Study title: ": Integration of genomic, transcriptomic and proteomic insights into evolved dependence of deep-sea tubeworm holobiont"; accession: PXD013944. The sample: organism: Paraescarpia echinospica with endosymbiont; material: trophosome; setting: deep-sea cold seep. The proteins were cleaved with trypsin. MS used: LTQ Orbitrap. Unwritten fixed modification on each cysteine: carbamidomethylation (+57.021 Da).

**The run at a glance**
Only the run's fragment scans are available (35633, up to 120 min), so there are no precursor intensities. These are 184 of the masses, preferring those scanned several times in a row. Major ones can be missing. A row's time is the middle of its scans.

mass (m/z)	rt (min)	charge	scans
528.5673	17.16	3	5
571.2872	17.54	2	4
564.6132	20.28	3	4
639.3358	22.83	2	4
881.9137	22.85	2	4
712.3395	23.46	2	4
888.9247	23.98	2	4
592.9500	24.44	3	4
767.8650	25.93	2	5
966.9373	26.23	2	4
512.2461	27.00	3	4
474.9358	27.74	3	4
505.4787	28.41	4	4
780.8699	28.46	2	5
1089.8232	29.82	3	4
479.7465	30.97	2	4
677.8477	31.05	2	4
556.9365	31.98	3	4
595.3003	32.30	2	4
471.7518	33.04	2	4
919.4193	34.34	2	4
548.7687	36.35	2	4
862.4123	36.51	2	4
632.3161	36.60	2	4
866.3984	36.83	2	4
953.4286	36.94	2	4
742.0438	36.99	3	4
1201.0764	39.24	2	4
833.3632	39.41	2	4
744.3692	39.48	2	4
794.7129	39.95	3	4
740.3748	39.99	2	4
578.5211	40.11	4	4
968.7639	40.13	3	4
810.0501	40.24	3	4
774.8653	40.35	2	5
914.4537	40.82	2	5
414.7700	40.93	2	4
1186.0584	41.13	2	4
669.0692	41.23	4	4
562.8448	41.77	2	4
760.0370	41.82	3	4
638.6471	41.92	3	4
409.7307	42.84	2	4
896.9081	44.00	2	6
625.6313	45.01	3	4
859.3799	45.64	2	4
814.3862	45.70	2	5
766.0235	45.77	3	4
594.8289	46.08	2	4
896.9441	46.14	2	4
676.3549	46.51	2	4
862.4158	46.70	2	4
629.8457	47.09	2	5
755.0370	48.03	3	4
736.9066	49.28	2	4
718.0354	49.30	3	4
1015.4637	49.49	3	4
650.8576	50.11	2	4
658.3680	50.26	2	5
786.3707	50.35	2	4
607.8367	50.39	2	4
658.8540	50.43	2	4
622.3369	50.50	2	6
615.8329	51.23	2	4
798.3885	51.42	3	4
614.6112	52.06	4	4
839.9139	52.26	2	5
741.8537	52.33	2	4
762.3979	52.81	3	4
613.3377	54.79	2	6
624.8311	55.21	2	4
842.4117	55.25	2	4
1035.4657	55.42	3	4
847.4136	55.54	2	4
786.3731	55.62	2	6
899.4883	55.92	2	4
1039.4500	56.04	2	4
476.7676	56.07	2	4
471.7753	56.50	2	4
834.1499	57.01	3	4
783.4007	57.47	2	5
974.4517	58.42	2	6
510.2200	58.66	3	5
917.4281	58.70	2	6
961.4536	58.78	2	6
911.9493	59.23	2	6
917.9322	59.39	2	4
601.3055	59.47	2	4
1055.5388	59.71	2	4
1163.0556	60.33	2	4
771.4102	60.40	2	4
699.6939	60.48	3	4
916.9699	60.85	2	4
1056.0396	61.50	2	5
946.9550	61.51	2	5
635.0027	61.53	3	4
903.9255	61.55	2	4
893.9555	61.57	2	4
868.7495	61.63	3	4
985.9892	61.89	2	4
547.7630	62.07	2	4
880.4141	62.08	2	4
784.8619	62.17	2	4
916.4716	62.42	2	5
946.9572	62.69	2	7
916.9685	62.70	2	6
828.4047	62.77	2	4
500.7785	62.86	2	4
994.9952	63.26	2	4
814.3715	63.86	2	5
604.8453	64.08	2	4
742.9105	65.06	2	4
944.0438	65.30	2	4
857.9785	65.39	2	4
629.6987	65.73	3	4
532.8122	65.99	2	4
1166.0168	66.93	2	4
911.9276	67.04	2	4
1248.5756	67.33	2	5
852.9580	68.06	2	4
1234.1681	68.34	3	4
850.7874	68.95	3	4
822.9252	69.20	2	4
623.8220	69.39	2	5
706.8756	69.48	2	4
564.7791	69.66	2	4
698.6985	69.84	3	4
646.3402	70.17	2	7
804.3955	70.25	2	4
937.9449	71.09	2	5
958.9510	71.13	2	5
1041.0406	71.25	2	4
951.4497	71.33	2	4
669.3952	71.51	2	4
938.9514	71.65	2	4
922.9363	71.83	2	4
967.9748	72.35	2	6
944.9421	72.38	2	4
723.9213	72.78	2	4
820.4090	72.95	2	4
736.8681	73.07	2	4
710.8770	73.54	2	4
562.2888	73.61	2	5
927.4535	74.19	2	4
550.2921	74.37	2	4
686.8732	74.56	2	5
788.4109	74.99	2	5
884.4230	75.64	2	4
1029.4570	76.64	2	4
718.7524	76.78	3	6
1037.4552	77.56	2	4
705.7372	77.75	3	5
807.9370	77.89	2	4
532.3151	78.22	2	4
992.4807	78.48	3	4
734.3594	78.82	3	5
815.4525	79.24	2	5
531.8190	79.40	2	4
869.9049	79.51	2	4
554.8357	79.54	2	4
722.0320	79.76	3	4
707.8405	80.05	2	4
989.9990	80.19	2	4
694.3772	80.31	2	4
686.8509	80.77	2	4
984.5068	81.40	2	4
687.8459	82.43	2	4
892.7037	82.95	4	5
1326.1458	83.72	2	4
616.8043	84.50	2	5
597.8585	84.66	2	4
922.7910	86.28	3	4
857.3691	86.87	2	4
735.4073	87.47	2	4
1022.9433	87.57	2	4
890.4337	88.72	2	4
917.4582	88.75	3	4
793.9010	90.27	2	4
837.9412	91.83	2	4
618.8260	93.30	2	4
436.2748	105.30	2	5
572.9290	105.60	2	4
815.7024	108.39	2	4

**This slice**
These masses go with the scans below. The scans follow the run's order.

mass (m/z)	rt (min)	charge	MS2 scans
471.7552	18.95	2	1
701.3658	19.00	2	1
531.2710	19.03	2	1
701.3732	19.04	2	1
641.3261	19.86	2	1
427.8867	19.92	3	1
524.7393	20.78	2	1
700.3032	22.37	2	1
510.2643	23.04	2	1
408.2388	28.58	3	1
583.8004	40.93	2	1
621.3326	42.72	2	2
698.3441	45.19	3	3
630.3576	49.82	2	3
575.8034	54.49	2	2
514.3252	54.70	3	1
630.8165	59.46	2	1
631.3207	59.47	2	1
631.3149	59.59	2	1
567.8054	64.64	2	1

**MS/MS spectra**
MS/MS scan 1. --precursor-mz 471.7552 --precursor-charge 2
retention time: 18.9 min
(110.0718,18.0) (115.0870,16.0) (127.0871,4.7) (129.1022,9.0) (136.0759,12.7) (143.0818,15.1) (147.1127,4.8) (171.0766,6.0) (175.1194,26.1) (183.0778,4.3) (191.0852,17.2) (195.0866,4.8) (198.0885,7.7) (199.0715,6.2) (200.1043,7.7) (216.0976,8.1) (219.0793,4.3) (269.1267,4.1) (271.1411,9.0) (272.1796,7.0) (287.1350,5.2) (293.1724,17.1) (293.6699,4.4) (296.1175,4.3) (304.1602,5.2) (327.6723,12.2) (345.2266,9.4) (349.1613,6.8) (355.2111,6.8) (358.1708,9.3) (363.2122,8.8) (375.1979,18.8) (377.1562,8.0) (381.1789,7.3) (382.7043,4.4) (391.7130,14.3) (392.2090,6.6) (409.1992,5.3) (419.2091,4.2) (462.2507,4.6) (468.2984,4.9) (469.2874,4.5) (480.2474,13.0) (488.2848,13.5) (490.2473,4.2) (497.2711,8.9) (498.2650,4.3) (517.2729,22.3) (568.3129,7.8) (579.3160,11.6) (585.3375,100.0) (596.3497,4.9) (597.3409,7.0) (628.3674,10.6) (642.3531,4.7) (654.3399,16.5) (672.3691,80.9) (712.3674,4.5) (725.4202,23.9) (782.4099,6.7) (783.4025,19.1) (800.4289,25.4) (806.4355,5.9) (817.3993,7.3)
Assigned peaks:
175.1194 → y1
304.1602 → y2
375.1979 → y3
488.2848 → y4
585.3375 → y5
293.1724 → y5^2+
672.3691 → y6
800.4289 → y7
143.0818 → b2
271.1411 → b3
358.1708 → b4
568.3129 → b6
287.1350 → y2-NH3
783.4025 → y7-NH3
391.7130 → y7-H2O^2+
392.2090 → y7-NH3^2+
115.0870 → a2
198.0885 → int. QS-H2O
200.1043 → int. AQ
216.0976 → int. QS
ID: AAQSPLAER
ID confidence: 99%

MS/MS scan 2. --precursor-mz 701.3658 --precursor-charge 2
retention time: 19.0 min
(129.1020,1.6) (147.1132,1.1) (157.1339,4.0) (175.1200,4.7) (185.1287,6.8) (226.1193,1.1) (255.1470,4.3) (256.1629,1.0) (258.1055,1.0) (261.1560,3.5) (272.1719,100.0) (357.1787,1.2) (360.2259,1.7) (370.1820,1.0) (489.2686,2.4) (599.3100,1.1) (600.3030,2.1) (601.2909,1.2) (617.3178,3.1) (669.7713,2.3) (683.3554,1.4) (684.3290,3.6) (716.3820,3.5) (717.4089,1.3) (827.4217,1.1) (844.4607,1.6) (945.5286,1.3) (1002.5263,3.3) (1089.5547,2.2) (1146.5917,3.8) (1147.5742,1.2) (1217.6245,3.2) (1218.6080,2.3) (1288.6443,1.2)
Assigned peaks:
147.1132 → y1
261.1560 → y2
360.2259 → y3
489.2686 → y4
617.3178 → y5
716.3820 → y6
844.4607 → y7
1002.5263 → y9
1089.5547 → y10
1146.5917 → y11
1217.6245 → y12
1288.6443 → y13
185.1287 → b2
256.1629 → b3
129.1020 → y1-H2O
599.3100 → y5-H2O
600.3030 → y5-NH3
827.4217 → y7-NH3
157.1339 → a2
357.1787 → int. VQE
ID: IAAGSGTQVQEVNK
ID confidence: 90%

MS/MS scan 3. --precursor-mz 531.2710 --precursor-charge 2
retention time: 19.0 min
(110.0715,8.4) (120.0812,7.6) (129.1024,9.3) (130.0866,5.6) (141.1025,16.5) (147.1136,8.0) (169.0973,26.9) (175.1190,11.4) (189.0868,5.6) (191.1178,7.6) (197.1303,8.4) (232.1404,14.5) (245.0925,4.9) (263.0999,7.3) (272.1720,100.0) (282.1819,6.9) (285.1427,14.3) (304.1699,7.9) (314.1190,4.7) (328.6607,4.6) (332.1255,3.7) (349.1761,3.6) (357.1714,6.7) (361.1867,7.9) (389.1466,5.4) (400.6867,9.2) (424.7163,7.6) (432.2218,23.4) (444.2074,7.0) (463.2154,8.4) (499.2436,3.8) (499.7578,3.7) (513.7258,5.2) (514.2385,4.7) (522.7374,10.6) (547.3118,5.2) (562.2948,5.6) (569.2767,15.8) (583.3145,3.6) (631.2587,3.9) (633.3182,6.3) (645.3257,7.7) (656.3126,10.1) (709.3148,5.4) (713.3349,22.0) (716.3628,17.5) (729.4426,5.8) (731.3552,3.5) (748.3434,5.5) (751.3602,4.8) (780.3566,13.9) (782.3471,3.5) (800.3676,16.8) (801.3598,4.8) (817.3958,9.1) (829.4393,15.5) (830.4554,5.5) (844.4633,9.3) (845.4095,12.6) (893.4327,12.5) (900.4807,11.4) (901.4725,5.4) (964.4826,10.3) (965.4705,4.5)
Assigned peaks:
147.1136 → y1
349.1761 → y3
463.2154 → y4
709.3148 → y6
780.3566 → y7
893.4327 → y8
964.4826 → y9
169.0973 → b2
282.1819 → b3
129.1024 → y1-H2O
130.0866 → y1-NH3
645.3257 → y6-CH4SO
716.3628 → y7-CH4SO
829.4393 → y8-CH4SO
900.4807 → y9-CH4SO
141.1025 → a2
ID: PALAM[Oxidation]VNSDK
ID confidence: 99%

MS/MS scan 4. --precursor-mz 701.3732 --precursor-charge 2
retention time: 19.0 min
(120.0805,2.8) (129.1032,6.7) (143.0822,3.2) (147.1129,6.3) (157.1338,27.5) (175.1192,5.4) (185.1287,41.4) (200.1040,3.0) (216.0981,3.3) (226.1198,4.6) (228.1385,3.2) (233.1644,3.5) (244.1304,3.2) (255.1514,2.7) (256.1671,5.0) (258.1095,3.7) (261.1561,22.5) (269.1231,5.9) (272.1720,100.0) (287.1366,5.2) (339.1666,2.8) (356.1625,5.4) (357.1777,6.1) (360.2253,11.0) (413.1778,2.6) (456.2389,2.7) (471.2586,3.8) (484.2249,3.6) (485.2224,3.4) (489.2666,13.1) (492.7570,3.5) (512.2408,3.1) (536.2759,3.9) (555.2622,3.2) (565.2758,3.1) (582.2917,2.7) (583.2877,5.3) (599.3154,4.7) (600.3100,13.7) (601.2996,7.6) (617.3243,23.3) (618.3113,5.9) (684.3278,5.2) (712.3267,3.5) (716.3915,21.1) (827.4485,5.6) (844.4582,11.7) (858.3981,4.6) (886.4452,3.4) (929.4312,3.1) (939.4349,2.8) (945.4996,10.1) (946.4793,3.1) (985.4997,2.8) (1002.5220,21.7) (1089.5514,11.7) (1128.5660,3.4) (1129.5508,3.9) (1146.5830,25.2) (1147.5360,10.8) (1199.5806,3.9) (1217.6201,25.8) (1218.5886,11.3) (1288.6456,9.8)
Same precursor as scan 2 and at about the same time. The peaks in common include scan 2's y5, y6, y7, y9, y10, y11, y12 and y13.
Assigned peaks:
147.1129 → y1
261.1561 → y2
360.2253 → y3
489.2666 → y4
617.3243 → y5
716.3915 → y6
844.4582 → y7
945.4996 → y8
1002.5220 → y9
1089.5514 → y10
1146.5830 → y11
1217.6201 → y12
1288.6456 → y13
185.1287 → b2
256.1671 → b3
129.1032 → y1-H2O
244.1304 → y2-NH3
471.2586 → y4-H2O
599.3154 → y5-H2O
985.4997 → y9-NH3
492.7570 → y9-H2O^2+
536.2759 → y10-H2O^2+
1128.5660 → y11-H2O
1129.5508 → y11-NH3
565.2758 → y11-NH3^2+
157.1338 → a2
143.0822 → int. AA
200.1040 → int. AAG
216.0981 → int. AGS
258.1095 → int. QE
269.1231 → int. GTQ-H2O
287.1366 → int. GTQ
339.1666 → int. VQE-H2O
357.1777 → int. VQE
ID: IAAGSGTQVQEVNK
ID confidence: 99%

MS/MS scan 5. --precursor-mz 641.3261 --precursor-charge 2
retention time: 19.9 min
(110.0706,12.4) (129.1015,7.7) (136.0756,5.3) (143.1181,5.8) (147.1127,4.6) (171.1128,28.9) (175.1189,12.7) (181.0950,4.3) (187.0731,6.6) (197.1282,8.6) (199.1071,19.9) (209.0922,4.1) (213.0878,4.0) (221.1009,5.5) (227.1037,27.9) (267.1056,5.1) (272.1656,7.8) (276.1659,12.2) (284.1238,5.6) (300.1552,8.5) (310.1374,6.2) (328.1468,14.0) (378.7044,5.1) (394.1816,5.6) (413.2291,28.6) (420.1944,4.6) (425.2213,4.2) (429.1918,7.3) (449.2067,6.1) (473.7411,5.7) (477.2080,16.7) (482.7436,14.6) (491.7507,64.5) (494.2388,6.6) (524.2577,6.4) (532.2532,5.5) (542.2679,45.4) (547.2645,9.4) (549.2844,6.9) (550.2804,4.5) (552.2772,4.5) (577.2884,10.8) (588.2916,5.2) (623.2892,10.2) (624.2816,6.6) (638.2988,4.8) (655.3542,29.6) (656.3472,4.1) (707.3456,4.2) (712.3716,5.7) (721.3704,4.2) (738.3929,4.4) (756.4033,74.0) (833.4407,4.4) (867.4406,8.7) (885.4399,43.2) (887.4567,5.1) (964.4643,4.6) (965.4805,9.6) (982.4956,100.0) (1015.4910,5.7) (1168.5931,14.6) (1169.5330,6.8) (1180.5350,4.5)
Assigned peaks:
175.1189 → y1
276.1659 → y2
413.2291 → y3
542.2679 → y4
655.3542 → y5
756.4033 → y6
378.7044 → y6^2+
885.4399 → y7
982.4956 → y8
491.7507 → y8^2+
171.1128 → b2
300.1552 → b3
524.2577 → y4-H2O
738.3929 → y6-H2O
867.4406 → y7-H2O
482.7436 → y8-H2O^2+
547.2645 → y9-H2O^2+
143.1181 → a2
187.0731 → int. GE
199.1071 → int. EP-CO
209.0922 → int. EP-H2O
227.1037 → int. EP
284.1238 → int. GEP
110.0706 → H immonium
ID: LGEPETIEHTR
ID confidence: 99%

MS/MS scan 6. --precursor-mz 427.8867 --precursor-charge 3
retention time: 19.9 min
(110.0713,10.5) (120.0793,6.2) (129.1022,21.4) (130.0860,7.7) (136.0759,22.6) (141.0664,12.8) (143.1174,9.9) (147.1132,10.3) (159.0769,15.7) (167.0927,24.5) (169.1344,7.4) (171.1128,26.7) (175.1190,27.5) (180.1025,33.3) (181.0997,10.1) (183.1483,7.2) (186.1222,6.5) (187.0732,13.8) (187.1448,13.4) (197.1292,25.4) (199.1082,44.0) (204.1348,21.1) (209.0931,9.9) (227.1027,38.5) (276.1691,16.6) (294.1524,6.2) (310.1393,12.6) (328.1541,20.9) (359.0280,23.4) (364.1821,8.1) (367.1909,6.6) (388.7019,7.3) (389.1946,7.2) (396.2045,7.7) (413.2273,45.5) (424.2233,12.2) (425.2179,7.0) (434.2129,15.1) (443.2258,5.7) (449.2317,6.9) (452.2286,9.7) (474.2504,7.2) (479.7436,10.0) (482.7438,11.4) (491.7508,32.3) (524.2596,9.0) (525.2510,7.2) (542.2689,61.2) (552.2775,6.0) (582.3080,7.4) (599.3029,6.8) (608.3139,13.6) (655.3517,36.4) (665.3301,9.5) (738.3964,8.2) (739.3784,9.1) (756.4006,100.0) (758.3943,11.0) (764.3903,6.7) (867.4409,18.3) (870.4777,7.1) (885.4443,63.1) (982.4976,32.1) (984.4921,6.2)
The same neutral mass as scan 5, in a different charge state and at about the same time. The peaks in common include that scan's y2, y3, y4, y5, y6, y7, y8 and y8^2+.
Assigned peaks:
175.1190 → y1
276.1691 → y2
413.2273 → y3
542.2689 → y4
655.3517 → y5
756.4006 → y6
885.4443 → y7
443.2258 → y7^2+
982.4976 → y8
491.7508 → y8^2+
171.1128 → b2
524.2596 → y4-H2O
738.3964 → y6-H2O
739.3784 → y6-NH3
867.4409 → y7-H2O
482.7438 → y8-H2O^2+
143.1174 → a2
159.0769 → int. GE-CO
187.0732 → int. GE
199.1082 → int. EP-CO
209.0931 → int. EP-H2O
227.1027 → int. EP
110.0713 → H immonium
ID: LGEPETIEHTR
ID confidence: 99%

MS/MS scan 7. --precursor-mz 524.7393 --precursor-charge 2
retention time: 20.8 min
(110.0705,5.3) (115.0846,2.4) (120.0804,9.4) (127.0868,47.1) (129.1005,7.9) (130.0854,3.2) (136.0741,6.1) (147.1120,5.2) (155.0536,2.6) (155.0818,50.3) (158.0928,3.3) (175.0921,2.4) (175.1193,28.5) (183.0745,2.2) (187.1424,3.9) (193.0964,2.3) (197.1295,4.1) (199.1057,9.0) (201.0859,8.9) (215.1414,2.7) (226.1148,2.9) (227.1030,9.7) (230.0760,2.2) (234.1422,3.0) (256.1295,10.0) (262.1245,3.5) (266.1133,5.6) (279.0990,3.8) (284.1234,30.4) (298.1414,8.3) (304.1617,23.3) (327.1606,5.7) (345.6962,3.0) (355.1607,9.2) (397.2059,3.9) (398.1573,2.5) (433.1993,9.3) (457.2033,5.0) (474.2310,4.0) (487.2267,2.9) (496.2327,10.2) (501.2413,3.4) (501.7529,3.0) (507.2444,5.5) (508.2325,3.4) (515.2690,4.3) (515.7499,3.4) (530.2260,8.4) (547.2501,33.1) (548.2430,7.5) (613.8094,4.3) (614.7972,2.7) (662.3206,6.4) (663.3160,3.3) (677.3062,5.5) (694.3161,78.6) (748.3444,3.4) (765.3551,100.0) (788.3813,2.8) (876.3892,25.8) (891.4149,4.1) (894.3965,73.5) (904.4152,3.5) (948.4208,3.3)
Assigned peaks:
175.1193 → y1
304.1617 → y2
433.1993 → y3
547.2501 → y4
694.3161 → y5
765.3551 → y6
894.3965 → y7
496.2327 → y8^2+
155.0818 → b2
284.1234 → b3
355.1607 → b4
158.0928 → y1-NH3
530.2260 → y4-NH3
876.3892 → y7-H2O
487.2267 → y8-H2O^2+
266.1133 → b3-H2O
127.0868 → a2
256.1295 → a3
201.0859 → int. EA
227.1030 → int. PE
298.1414 → int. PEA
120.0804 → F immonium
ID: GPEAFNEER
ID confidence: 99%

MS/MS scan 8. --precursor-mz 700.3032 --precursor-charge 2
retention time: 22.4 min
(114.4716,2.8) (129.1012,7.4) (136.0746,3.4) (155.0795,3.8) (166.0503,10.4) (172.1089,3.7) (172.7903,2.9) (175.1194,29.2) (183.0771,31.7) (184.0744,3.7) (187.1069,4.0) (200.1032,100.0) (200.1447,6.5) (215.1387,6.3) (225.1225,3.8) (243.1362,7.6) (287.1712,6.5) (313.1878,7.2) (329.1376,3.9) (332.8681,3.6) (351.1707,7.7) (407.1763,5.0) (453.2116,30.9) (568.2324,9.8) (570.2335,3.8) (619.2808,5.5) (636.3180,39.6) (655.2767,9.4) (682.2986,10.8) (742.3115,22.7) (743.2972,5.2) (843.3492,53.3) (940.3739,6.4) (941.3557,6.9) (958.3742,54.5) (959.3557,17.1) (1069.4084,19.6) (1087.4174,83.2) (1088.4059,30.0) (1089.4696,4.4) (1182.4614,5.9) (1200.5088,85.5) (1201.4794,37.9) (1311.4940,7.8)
Assigned peaks:
175.1194 → y1
453.2116 → y3
568.2324 → y4
655.2767 → y5
742.3115 → y6
843.3492 → y7
958.3742 → y8
1087.4174 → y9
1200.5088 → y10
200.1032 → b2
313.1878 → b3
940.3739 → y8-H2O
941.3557 → y8-NH3
1069.4084 → y9-H2O
183.0771 → b2-NH3
172.1089 → a2
215.1387 → int. IE-CO
225.1225 → int. IE-H2O
243.1362 → int. IE
136.0746 → Y immonium
ID: AQIEDTSSDYDR
ID confidence: 99%

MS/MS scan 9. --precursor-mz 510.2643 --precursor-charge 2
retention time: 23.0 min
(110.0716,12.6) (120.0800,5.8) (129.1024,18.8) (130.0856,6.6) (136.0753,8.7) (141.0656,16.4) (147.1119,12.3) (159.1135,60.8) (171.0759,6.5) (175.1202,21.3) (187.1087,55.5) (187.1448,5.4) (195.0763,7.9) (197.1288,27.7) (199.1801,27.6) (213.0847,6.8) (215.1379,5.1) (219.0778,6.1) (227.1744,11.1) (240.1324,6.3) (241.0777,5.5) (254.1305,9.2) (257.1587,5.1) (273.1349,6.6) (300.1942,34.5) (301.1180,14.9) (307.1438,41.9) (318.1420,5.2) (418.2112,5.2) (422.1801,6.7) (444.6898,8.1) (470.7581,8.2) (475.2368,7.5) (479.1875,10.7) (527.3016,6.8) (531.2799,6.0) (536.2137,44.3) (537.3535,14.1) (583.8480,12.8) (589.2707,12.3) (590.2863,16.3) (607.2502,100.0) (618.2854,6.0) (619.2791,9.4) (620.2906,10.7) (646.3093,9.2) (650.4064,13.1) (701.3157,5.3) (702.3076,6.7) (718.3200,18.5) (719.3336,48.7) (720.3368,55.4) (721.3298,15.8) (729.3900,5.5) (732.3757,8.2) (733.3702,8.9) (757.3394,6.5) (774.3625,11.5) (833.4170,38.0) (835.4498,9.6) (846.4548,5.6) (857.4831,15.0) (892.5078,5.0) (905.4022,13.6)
Assigned peaks:
147.1119 → y1
307.1438 → y2
479.1875 → y4
536.2137 → y5
607.2502 → y6
720.3368 → y7
833.4170 → y8
187.1087 → b2
300.1942 → b3
129.1024 → y1-H2O
130.0856 → y1-NH3
159.1135 → a2
199.1801 → int. LI-CO
227.1744 → int. LI
ID: SVLIAGGDCK
ID confidence: 99%

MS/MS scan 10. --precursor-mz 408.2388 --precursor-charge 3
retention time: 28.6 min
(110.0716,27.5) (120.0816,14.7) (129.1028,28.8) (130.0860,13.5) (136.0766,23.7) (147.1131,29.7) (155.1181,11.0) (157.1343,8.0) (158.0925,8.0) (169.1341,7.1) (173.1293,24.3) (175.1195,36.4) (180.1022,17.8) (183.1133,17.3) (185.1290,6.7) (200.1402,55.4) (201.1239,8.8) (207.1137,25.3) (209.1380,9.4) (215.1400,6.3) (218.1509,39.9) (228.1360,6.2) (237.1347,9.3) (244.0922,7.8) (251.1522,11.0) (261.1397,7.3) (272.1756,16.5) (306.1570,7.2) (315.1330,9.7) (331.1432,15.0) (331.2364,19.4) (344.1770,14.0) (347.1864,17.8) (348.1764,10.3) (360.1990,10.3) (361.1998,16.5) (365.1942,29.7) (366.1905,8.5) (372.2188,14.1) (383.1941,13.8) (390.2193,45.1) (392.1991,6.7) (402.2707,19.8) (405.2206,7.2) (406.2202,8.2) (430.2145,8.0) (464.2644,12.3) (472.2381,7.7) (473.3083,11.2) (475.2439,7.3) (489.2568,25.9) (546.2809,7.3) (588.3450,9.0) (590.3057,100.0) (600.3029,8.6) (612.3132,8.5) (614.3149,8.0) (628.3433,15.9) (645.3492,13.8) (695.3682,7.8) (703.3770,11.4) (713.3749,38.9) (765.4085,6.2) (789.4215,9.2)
Assigned peaks:
147.1131 → y1
218.1509 → y2
331.2364 → y3
402.2707 → y4
473.3083 → y5
588.3450 → y6
645.3492 → y7
228.1360 → b2
365.1942 → b3
464.2644 → b4
129.1028 → y1-H2O
130.0860 → y1-NH3
201.1239 → y2-NH3
347.1864 → b3-H2O
366.1905 → b7-H2O^2+
200.1402 → a2
244.0922 → int. GDA
315.1330 → int. GDAA
110.0716 → H immonium
ID: NIHVIGDAAIAK as its M+1 isotope
ID confidence: 99%

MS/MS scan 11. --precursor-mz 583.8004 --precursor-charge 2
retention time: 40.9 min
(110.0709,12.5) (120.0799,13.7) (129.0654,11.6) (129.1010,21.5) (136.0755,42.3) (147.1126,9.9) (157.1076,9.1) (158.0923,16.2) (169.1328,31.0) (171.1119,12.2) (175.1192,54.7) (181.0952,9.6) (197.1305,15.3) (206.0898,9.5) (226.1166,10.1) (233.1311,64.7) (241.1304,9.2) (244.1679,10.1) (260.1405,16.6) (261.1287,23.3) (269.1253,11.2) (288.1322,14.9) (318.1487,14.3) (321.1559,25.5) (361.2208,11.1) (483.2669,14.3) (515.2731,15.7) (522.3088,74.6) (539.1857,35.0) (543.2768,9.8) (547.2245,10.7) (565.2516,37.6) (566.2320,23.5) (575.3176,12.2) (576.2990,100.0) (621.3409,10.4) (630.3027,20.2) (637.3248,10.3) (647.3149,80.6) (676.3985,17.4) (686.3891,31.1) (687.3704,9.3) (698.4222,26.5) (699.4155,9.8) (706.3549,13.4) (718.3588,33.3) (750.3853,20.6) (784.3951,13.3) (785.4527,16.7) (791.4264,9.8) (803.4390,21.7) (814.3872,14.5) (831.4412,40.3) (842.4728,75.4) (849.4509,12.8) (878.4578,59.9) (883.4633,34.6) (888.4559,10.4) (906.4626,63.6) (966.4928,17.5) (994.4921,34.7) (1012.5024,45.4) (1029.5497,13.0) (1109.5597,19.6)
Assigned peaks:
175.1192 → y1
361.2208 → y3
621.3409 → y5
750.3853 → y6
849.4509 → y7
261.1287 → b2
318.1487 → b3
157.1076 → y1-H2O
158.0923 → y1-NH3
686.3891 → y6-CH4SO
785.4527 → y7-CH4SO
831.4412 → y7-H2O
842.4728 → y8-CH4SO
888.4559 → y8-H2O
197.1305 → b2-CH4SO
233.1311 → a2
ID: M[Oxidation]LGVEM[Oxidation]ISVR
ID confidence: 99%

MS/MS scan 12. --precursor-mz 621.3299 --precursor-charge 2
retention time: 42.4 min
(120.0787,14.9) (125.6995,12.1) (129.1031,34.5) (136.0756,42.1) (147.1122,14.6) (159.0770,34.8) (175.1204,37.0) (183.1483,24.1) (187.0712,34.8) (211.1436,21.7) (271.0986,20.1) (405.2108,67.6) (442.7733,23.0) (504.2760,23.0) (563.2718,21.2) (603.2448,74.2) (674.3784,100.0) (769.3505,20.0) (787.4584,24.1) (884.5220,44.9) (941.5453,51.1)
Assigned peaks:
147.1122 → y1
405.2108 → y4
504.2760 → y5
674.3784 → y7
787.4584 → y8
884.5220 → y9
941.5453 → y10
187.0712 → b2
129.1031 → y1-H2O
159.0770 → a2
183.1483 → int. PI-CO
211.1436 → int. PI
ID: DANGPIGLVSGNK
ID confidence: 99%

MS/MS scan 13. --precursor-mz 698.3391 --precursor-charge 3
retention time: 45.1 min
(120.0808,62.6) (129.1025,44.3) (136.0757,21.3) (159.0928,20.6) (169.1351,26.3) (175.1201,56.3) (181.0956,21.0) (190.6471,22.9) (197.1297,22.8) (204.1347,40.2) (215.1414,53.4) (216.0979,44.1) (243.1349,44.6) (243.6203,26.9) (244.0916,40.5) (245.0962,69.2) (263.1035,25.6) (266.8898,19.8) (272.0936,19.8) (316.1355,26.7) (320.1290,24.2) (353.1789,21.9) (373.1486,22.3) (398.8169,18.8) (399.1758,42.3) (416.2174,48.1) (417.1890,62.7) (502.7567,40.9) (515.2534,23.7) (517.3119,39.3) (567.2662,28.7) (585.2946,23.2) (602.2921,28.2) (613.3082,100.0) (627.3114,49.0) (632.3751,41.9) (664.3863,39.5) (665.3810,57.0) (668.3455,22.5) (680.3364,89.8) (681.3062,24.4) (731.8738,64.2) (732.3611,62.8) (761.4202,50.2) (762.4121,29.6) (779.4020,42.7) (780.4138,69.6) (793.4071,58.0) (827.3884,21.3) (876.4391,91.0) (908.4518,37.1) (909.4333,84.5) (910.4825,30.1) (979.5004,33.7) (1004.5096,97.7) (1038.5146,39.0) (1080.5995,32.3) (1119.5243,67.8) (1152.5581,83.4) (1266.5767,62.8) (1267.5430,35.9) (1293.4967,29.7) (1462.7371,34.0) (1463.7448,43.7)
Assigned peaks:
175.1201 → y1
632.3751 → y5
761.4202 → y6
876.4391 → y7
1004.5096 → y9
502.7567 → y9^2+
1119.5243 → y10
1266.5767 → y11
1462.7371 → y13
731.8738 → y13^2+
316.1355 → int. PM[Oxidation]A
320.1290 → int. M[Oxidation]AT
613.3082 → int. PM[Oxidation]ATPV
120.0808 → F immonium
1463.7448 → y13 isotope
ID: GGVPM[Oxidation]ATPVFDGADESEIKR as its M+1 isotope
ID confidence: 90%

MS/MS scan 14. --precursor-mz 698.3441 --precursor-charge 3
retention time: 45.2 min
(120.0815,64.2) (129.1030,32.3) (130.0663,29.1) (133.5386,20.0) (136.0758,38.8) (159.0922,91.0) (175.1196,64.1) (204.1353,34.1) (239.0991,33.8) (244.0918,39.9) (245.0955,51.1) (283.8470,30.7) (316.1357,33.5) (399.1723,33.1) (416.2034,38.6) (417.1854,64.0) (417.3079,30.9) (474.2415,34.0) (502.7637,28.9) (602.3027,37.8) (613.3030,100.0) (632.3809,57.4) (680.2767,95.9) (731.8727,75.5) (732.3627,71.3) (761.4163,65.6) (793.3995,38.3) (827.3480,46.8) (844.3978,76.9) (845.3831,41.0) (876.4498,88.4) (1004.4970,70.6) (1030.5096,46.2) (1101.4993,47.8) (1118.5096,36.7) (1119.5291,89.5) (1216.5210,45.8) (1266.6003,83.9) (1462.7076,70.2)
Assigned peaks:
175.1196 → y1
632.3809 → y5
761.4163 → y6
876.4498 → y7
474.2415 → y8^2+
1004.4970 → y9
502.7637 → y9^2+
1119.5291 → y10
1266.6003 → y11
1462.7076 → y13
731.8727 → y13^2+
1101.4993 → y10-H2O
244.0918 → int. DGA
245.0955 → int. PM[Oxidation]
316.1357 → int. PM[Oxidation]A
613.3030 → int. PM[Oxidation]ATPV
120.0815 → F immonium
ID: GGVPM[Oxidation]ATPVFDGADESEIKR as its M+1 isotope
ID confidence: 90%

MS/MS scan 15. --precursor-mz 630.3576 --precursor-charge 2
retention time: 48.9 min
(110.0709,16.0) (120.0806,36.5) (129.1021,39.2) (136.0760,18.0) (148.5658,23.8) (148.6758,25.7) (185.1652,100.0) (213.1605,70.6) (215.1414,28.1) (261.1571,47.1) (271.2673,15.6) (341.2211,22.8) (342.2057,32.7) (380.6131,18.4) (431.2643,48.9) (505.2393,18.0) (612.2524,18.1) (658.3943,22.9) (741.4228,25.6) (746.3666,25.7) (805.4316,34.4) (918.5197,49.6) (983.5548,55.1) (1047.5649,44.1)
Assigned peaks:
261.1571 → y2
431.2643 → y4
658.3943 → y6
805.4316 → y7
918.5197 → y8
1047.5649 → y9
213.1605 → b2
342.2057 → b3
129.1021 → y1-H2O
983.5548 → y9-CH4SO
185.1652 → a2
ID: VLELM[Oxidation]NIAVNK
ID confidence: 99%

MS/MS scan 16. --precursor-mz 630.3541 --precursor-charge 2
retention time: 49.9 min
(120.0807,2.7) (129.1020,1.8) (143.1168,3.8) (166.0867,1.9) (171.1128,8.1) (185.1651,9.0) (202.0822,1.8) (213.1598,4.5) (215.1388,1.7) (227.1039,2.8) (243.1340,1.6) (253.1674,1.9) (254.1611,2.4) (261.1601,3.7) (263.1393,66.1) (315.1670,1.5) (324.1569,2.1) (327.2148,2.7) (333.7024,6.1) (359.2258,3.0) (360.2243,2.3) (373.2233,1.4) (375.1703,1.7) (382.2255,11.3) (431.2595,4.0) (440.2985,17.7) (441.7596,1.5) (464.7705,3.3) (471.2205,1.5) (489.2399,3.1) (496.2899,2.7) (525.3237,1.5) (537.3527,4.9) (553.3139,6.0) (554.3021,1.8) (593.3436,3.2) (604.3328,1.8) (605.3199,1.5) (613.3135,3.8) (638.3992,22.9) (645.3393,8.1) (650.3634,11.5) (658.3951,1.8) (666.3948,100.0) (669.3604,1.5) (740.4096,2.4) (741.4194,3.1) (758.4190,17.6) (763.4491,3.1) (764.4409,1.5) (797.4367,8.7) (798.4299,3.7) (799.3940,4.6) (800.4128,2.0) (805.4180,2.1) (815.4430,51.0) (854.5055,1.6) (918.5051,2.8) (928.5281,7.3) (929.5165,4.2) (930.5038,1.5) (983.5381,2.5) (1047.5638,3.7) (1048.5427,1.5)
The same precursor as scan 15. Recurring here: that scan's b2, y2, y4, y6, y7, y8 and y9.
Assigned peaks:
261.1601 → y2
360.2243 → y3
431.2595 → y4
658.3951 → y6
805.4180 → y7
918.5051 → y8
1047.5638 → y9
213.1598 → b2
129.1020 → y1-H2O
854.5055 → y8-CH4SO
185.1651 → a2
ID: VLELM[Oxidation]NIAVNK
ID confidence: 90%

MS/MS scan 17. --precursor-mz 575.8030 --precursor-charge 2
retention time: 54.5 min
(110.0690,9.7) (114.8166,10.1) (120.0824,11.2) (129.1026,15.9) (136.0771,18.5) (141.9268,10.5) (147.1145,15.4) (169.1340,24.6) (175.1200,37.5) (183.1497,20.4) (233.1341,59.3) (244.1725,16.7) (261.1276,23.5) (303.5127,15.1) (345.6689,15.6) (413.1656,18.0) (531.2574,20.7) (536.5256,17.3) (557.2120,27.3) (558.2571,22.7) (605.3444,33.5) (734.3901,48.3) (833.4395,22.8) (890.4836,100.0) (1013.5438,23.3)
Compared with scan 11, the neutral mass is about 15.99 Da lighter. Recurring here: scan 11's b2 and y1. Moved by the same mass: that scan's y5 to 605.3444, y6 to 734.3901.
Assigned peaks:
175.1200 → y1
605.3444 → y5
734.3901 → y6
890.4836 → y8
261.1276 → b2
233.1341 → a2
ID: M[Oxidation]LGVEMISVR
ID confidence: 99%

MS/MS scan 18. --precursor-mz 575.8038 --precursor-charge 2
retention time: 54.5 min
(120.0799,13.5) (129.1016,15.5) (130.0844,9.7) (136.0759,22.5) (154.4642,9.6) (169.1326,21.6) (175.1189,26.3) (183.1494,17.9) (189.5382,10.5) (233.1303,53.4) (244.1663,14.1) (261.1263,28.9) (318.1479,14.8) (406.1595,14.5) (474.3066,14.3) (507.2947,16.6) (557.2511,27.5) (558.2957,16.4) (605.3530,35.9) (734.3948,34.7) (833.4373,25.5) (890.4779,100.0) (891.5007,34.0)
Same precursor as scan 17 and at about the same time. The peaks in common include scan 17's b2, y1, y5, y6 and y8.
Assigned peaks:
175.1189 → y1
474.3066 → y4
605.3530 → y5
734.3948 → y6
890.4779 → y8
261.1263 → b2
318.1479 → b3
233.1303 → a2
ID: M[Oxidation]LGVEMISVR
ID confidence: 99%

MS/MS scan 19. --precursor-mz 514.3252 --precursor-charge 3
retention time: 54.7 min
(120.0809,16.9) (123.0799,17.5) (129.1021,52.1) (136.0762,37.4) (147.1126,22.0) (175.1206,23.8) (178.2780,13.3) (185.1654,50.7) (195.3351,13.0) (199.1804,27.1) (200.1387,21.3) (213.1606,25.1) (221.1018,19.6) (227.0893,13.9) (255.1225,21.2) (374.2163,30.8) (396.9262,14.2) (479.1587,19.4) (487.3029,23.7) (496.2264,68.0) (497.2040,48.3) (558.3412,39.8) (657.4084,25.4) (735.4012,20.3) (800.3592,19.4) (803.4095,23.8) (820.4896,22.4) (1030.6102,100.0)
Assigned peaks:
175.1206 → y1
374.2163 → y3
487.3029 → y4
558.3412 → y5
657.4084 → y6
1030.6102 → y9
213.1606 → b2
185.1654 → a2
200.1387 → int. AK
136.0762 → Y immonium
ID: IVVAKPLYVALAQR
ID confidence: 99%

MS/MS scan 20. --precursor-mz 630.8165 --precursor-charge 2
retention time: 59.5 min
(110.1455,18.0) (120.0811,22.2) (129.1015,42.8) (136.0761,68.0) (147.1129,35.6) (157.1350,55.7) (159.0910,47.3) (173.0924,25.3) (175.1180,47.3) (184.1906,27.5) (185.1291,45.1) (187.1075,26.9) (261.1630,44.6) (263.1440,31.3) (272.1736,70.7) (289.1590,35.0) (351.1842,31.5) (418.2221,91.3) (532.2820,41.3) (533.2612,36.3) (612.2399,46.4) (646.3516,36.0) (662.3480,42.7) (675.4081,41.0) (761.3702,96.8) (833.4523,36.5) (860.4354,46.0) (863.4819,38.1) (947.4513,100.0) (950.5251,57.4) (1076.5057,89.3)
Assigned peaks:
175.1180 → y1
418.2221 → y3
761.3702 → y6
860.4354 → y7
947.4513 → y8
1076.5057 → y9
185.1291 → b2
157.1350 → a2
187.1075 → int. SV
159.0910 → W immonium
ID: LAESVDLDGWR
ID confidence: 95%

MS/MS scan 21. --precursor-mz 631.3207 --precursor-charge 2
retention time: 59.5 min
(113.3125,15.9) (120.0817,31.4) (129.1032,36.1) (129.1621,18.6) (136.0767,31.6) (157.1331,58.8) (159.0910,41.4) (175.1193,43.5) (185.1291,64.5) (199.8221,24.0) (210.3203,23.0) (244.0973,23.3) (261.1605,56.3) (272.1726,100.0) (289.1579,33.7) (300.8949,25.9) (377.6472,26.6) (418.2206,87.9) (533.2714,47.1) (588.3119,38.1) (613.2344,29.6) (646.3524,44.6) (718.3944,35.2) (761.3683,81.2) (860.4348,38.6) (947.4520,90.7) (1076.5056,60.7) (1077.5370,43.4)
Assigned peaks:
175.1193 → y1
418.2206 → y3
761.3683 → y6
860.4348 → y7
947.4520 → y8
1076.5056 → y9
185.1291 → b2
157.1331 → a2
159.0910 → W immonium
ID: LAESVDLDGWR as its M+1 isotope
ID confidence: 99%

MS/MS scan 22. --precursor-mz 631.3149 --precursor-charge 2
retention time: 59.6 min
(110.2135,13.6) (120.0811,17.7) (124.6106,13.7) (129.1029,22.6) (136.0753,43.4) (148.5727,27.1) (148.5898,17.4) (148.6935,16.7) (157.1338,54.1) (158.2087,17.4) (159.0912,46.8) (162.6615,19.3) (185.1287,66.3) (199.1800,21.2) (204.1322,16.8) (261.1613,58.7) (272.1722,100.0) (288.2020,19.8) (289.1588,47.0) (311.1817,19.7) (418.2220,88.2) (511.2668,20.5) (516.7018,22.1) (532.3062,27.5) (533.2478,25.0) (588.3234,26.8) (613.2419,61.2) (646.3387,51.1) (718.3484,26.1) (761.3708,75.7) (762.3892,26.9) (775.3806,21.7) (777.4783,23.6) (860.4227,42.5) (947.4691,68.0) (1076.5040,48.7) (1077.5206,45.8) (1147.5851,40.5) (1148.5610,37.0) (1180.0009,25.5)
Assigned peaks:
418.2220 → y3
533.2478 → y4
646.3387 → y5
761.3708 → y6
860.4227 → y7
947.4691 → y8
1076.5040 → y9
185.1287 → b2
157.1338 → a2
159.0912 → W immonium
ID: LAESVDLDGWR as its M+1 isotope
ID confidence: 99%

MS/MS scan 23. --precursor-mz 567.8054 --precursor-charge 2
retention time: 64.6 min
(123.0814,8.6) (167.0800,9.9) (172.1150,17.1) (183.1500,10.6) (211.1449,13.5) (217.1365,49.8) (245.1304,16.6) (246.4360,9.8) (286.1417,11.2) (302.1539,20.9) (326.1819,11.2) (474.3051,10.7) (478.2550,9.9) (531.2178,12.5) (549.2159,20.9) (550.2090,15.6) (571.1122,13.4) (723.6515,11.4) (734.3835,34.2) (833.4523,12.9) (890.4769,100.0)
Against scan 17, this peptide measures about 16.00 Da lighter. Shared peaks include that scan's y6 and y8. Moved by the same mass: that scan's b2 to 245.1304.
Assigned peaks:
474.3051 → y4
734.3835 → y6
833.4523 → y7
890.4769 → y8
245.1304 → b2
302.1539 → b3
217.1365 → a2
286.1417 → int. GVE
ID: MLGVEMISVR
ID confidence: 90%

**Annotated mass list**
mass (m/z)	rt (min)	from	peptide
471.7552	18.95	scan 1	AAQSPLAER
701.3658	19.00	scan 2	IAAGSGTQVQEVNK
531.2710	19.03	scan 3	PALAM[Oxidation]VNSDK
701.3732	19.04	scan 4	IAAGSGTQVQEVNK
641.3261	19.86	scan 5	LGEPETIEHTR
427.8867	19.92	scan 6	LGEPETIEHTR
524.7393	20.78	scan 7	GPEAFNEER
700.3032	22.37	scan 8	AQIEDTSSDYDR
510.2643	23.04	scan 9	SVLIAGGDCK
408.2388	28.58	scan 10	NIHVIGDAAIAK as its M+1 isotope
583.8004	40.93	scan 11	M[Oxidation]LGVEM[Oxidation]ISVR
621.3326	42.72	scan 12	DANGPIGLVSGNK
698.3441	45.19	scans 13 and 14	GGVPM[Oxidation]ATPVFDGADESEIKR as its M+1 isotope
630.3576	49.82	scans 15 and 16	VLELM[Oxidation]NIAVNK
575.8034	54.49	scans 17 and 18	M[Oxidation]LGVEMISVR
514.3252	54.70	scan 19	IVVAKPLYVALAQR
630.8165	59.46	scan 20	LAESVDLDGWR
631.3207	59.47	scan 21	LAESVDLDGWR as its M+1 isotope
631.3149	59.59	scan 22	LAESVDLDGWR as its M+1 isotope
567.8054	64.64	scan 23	MLGVEMISVR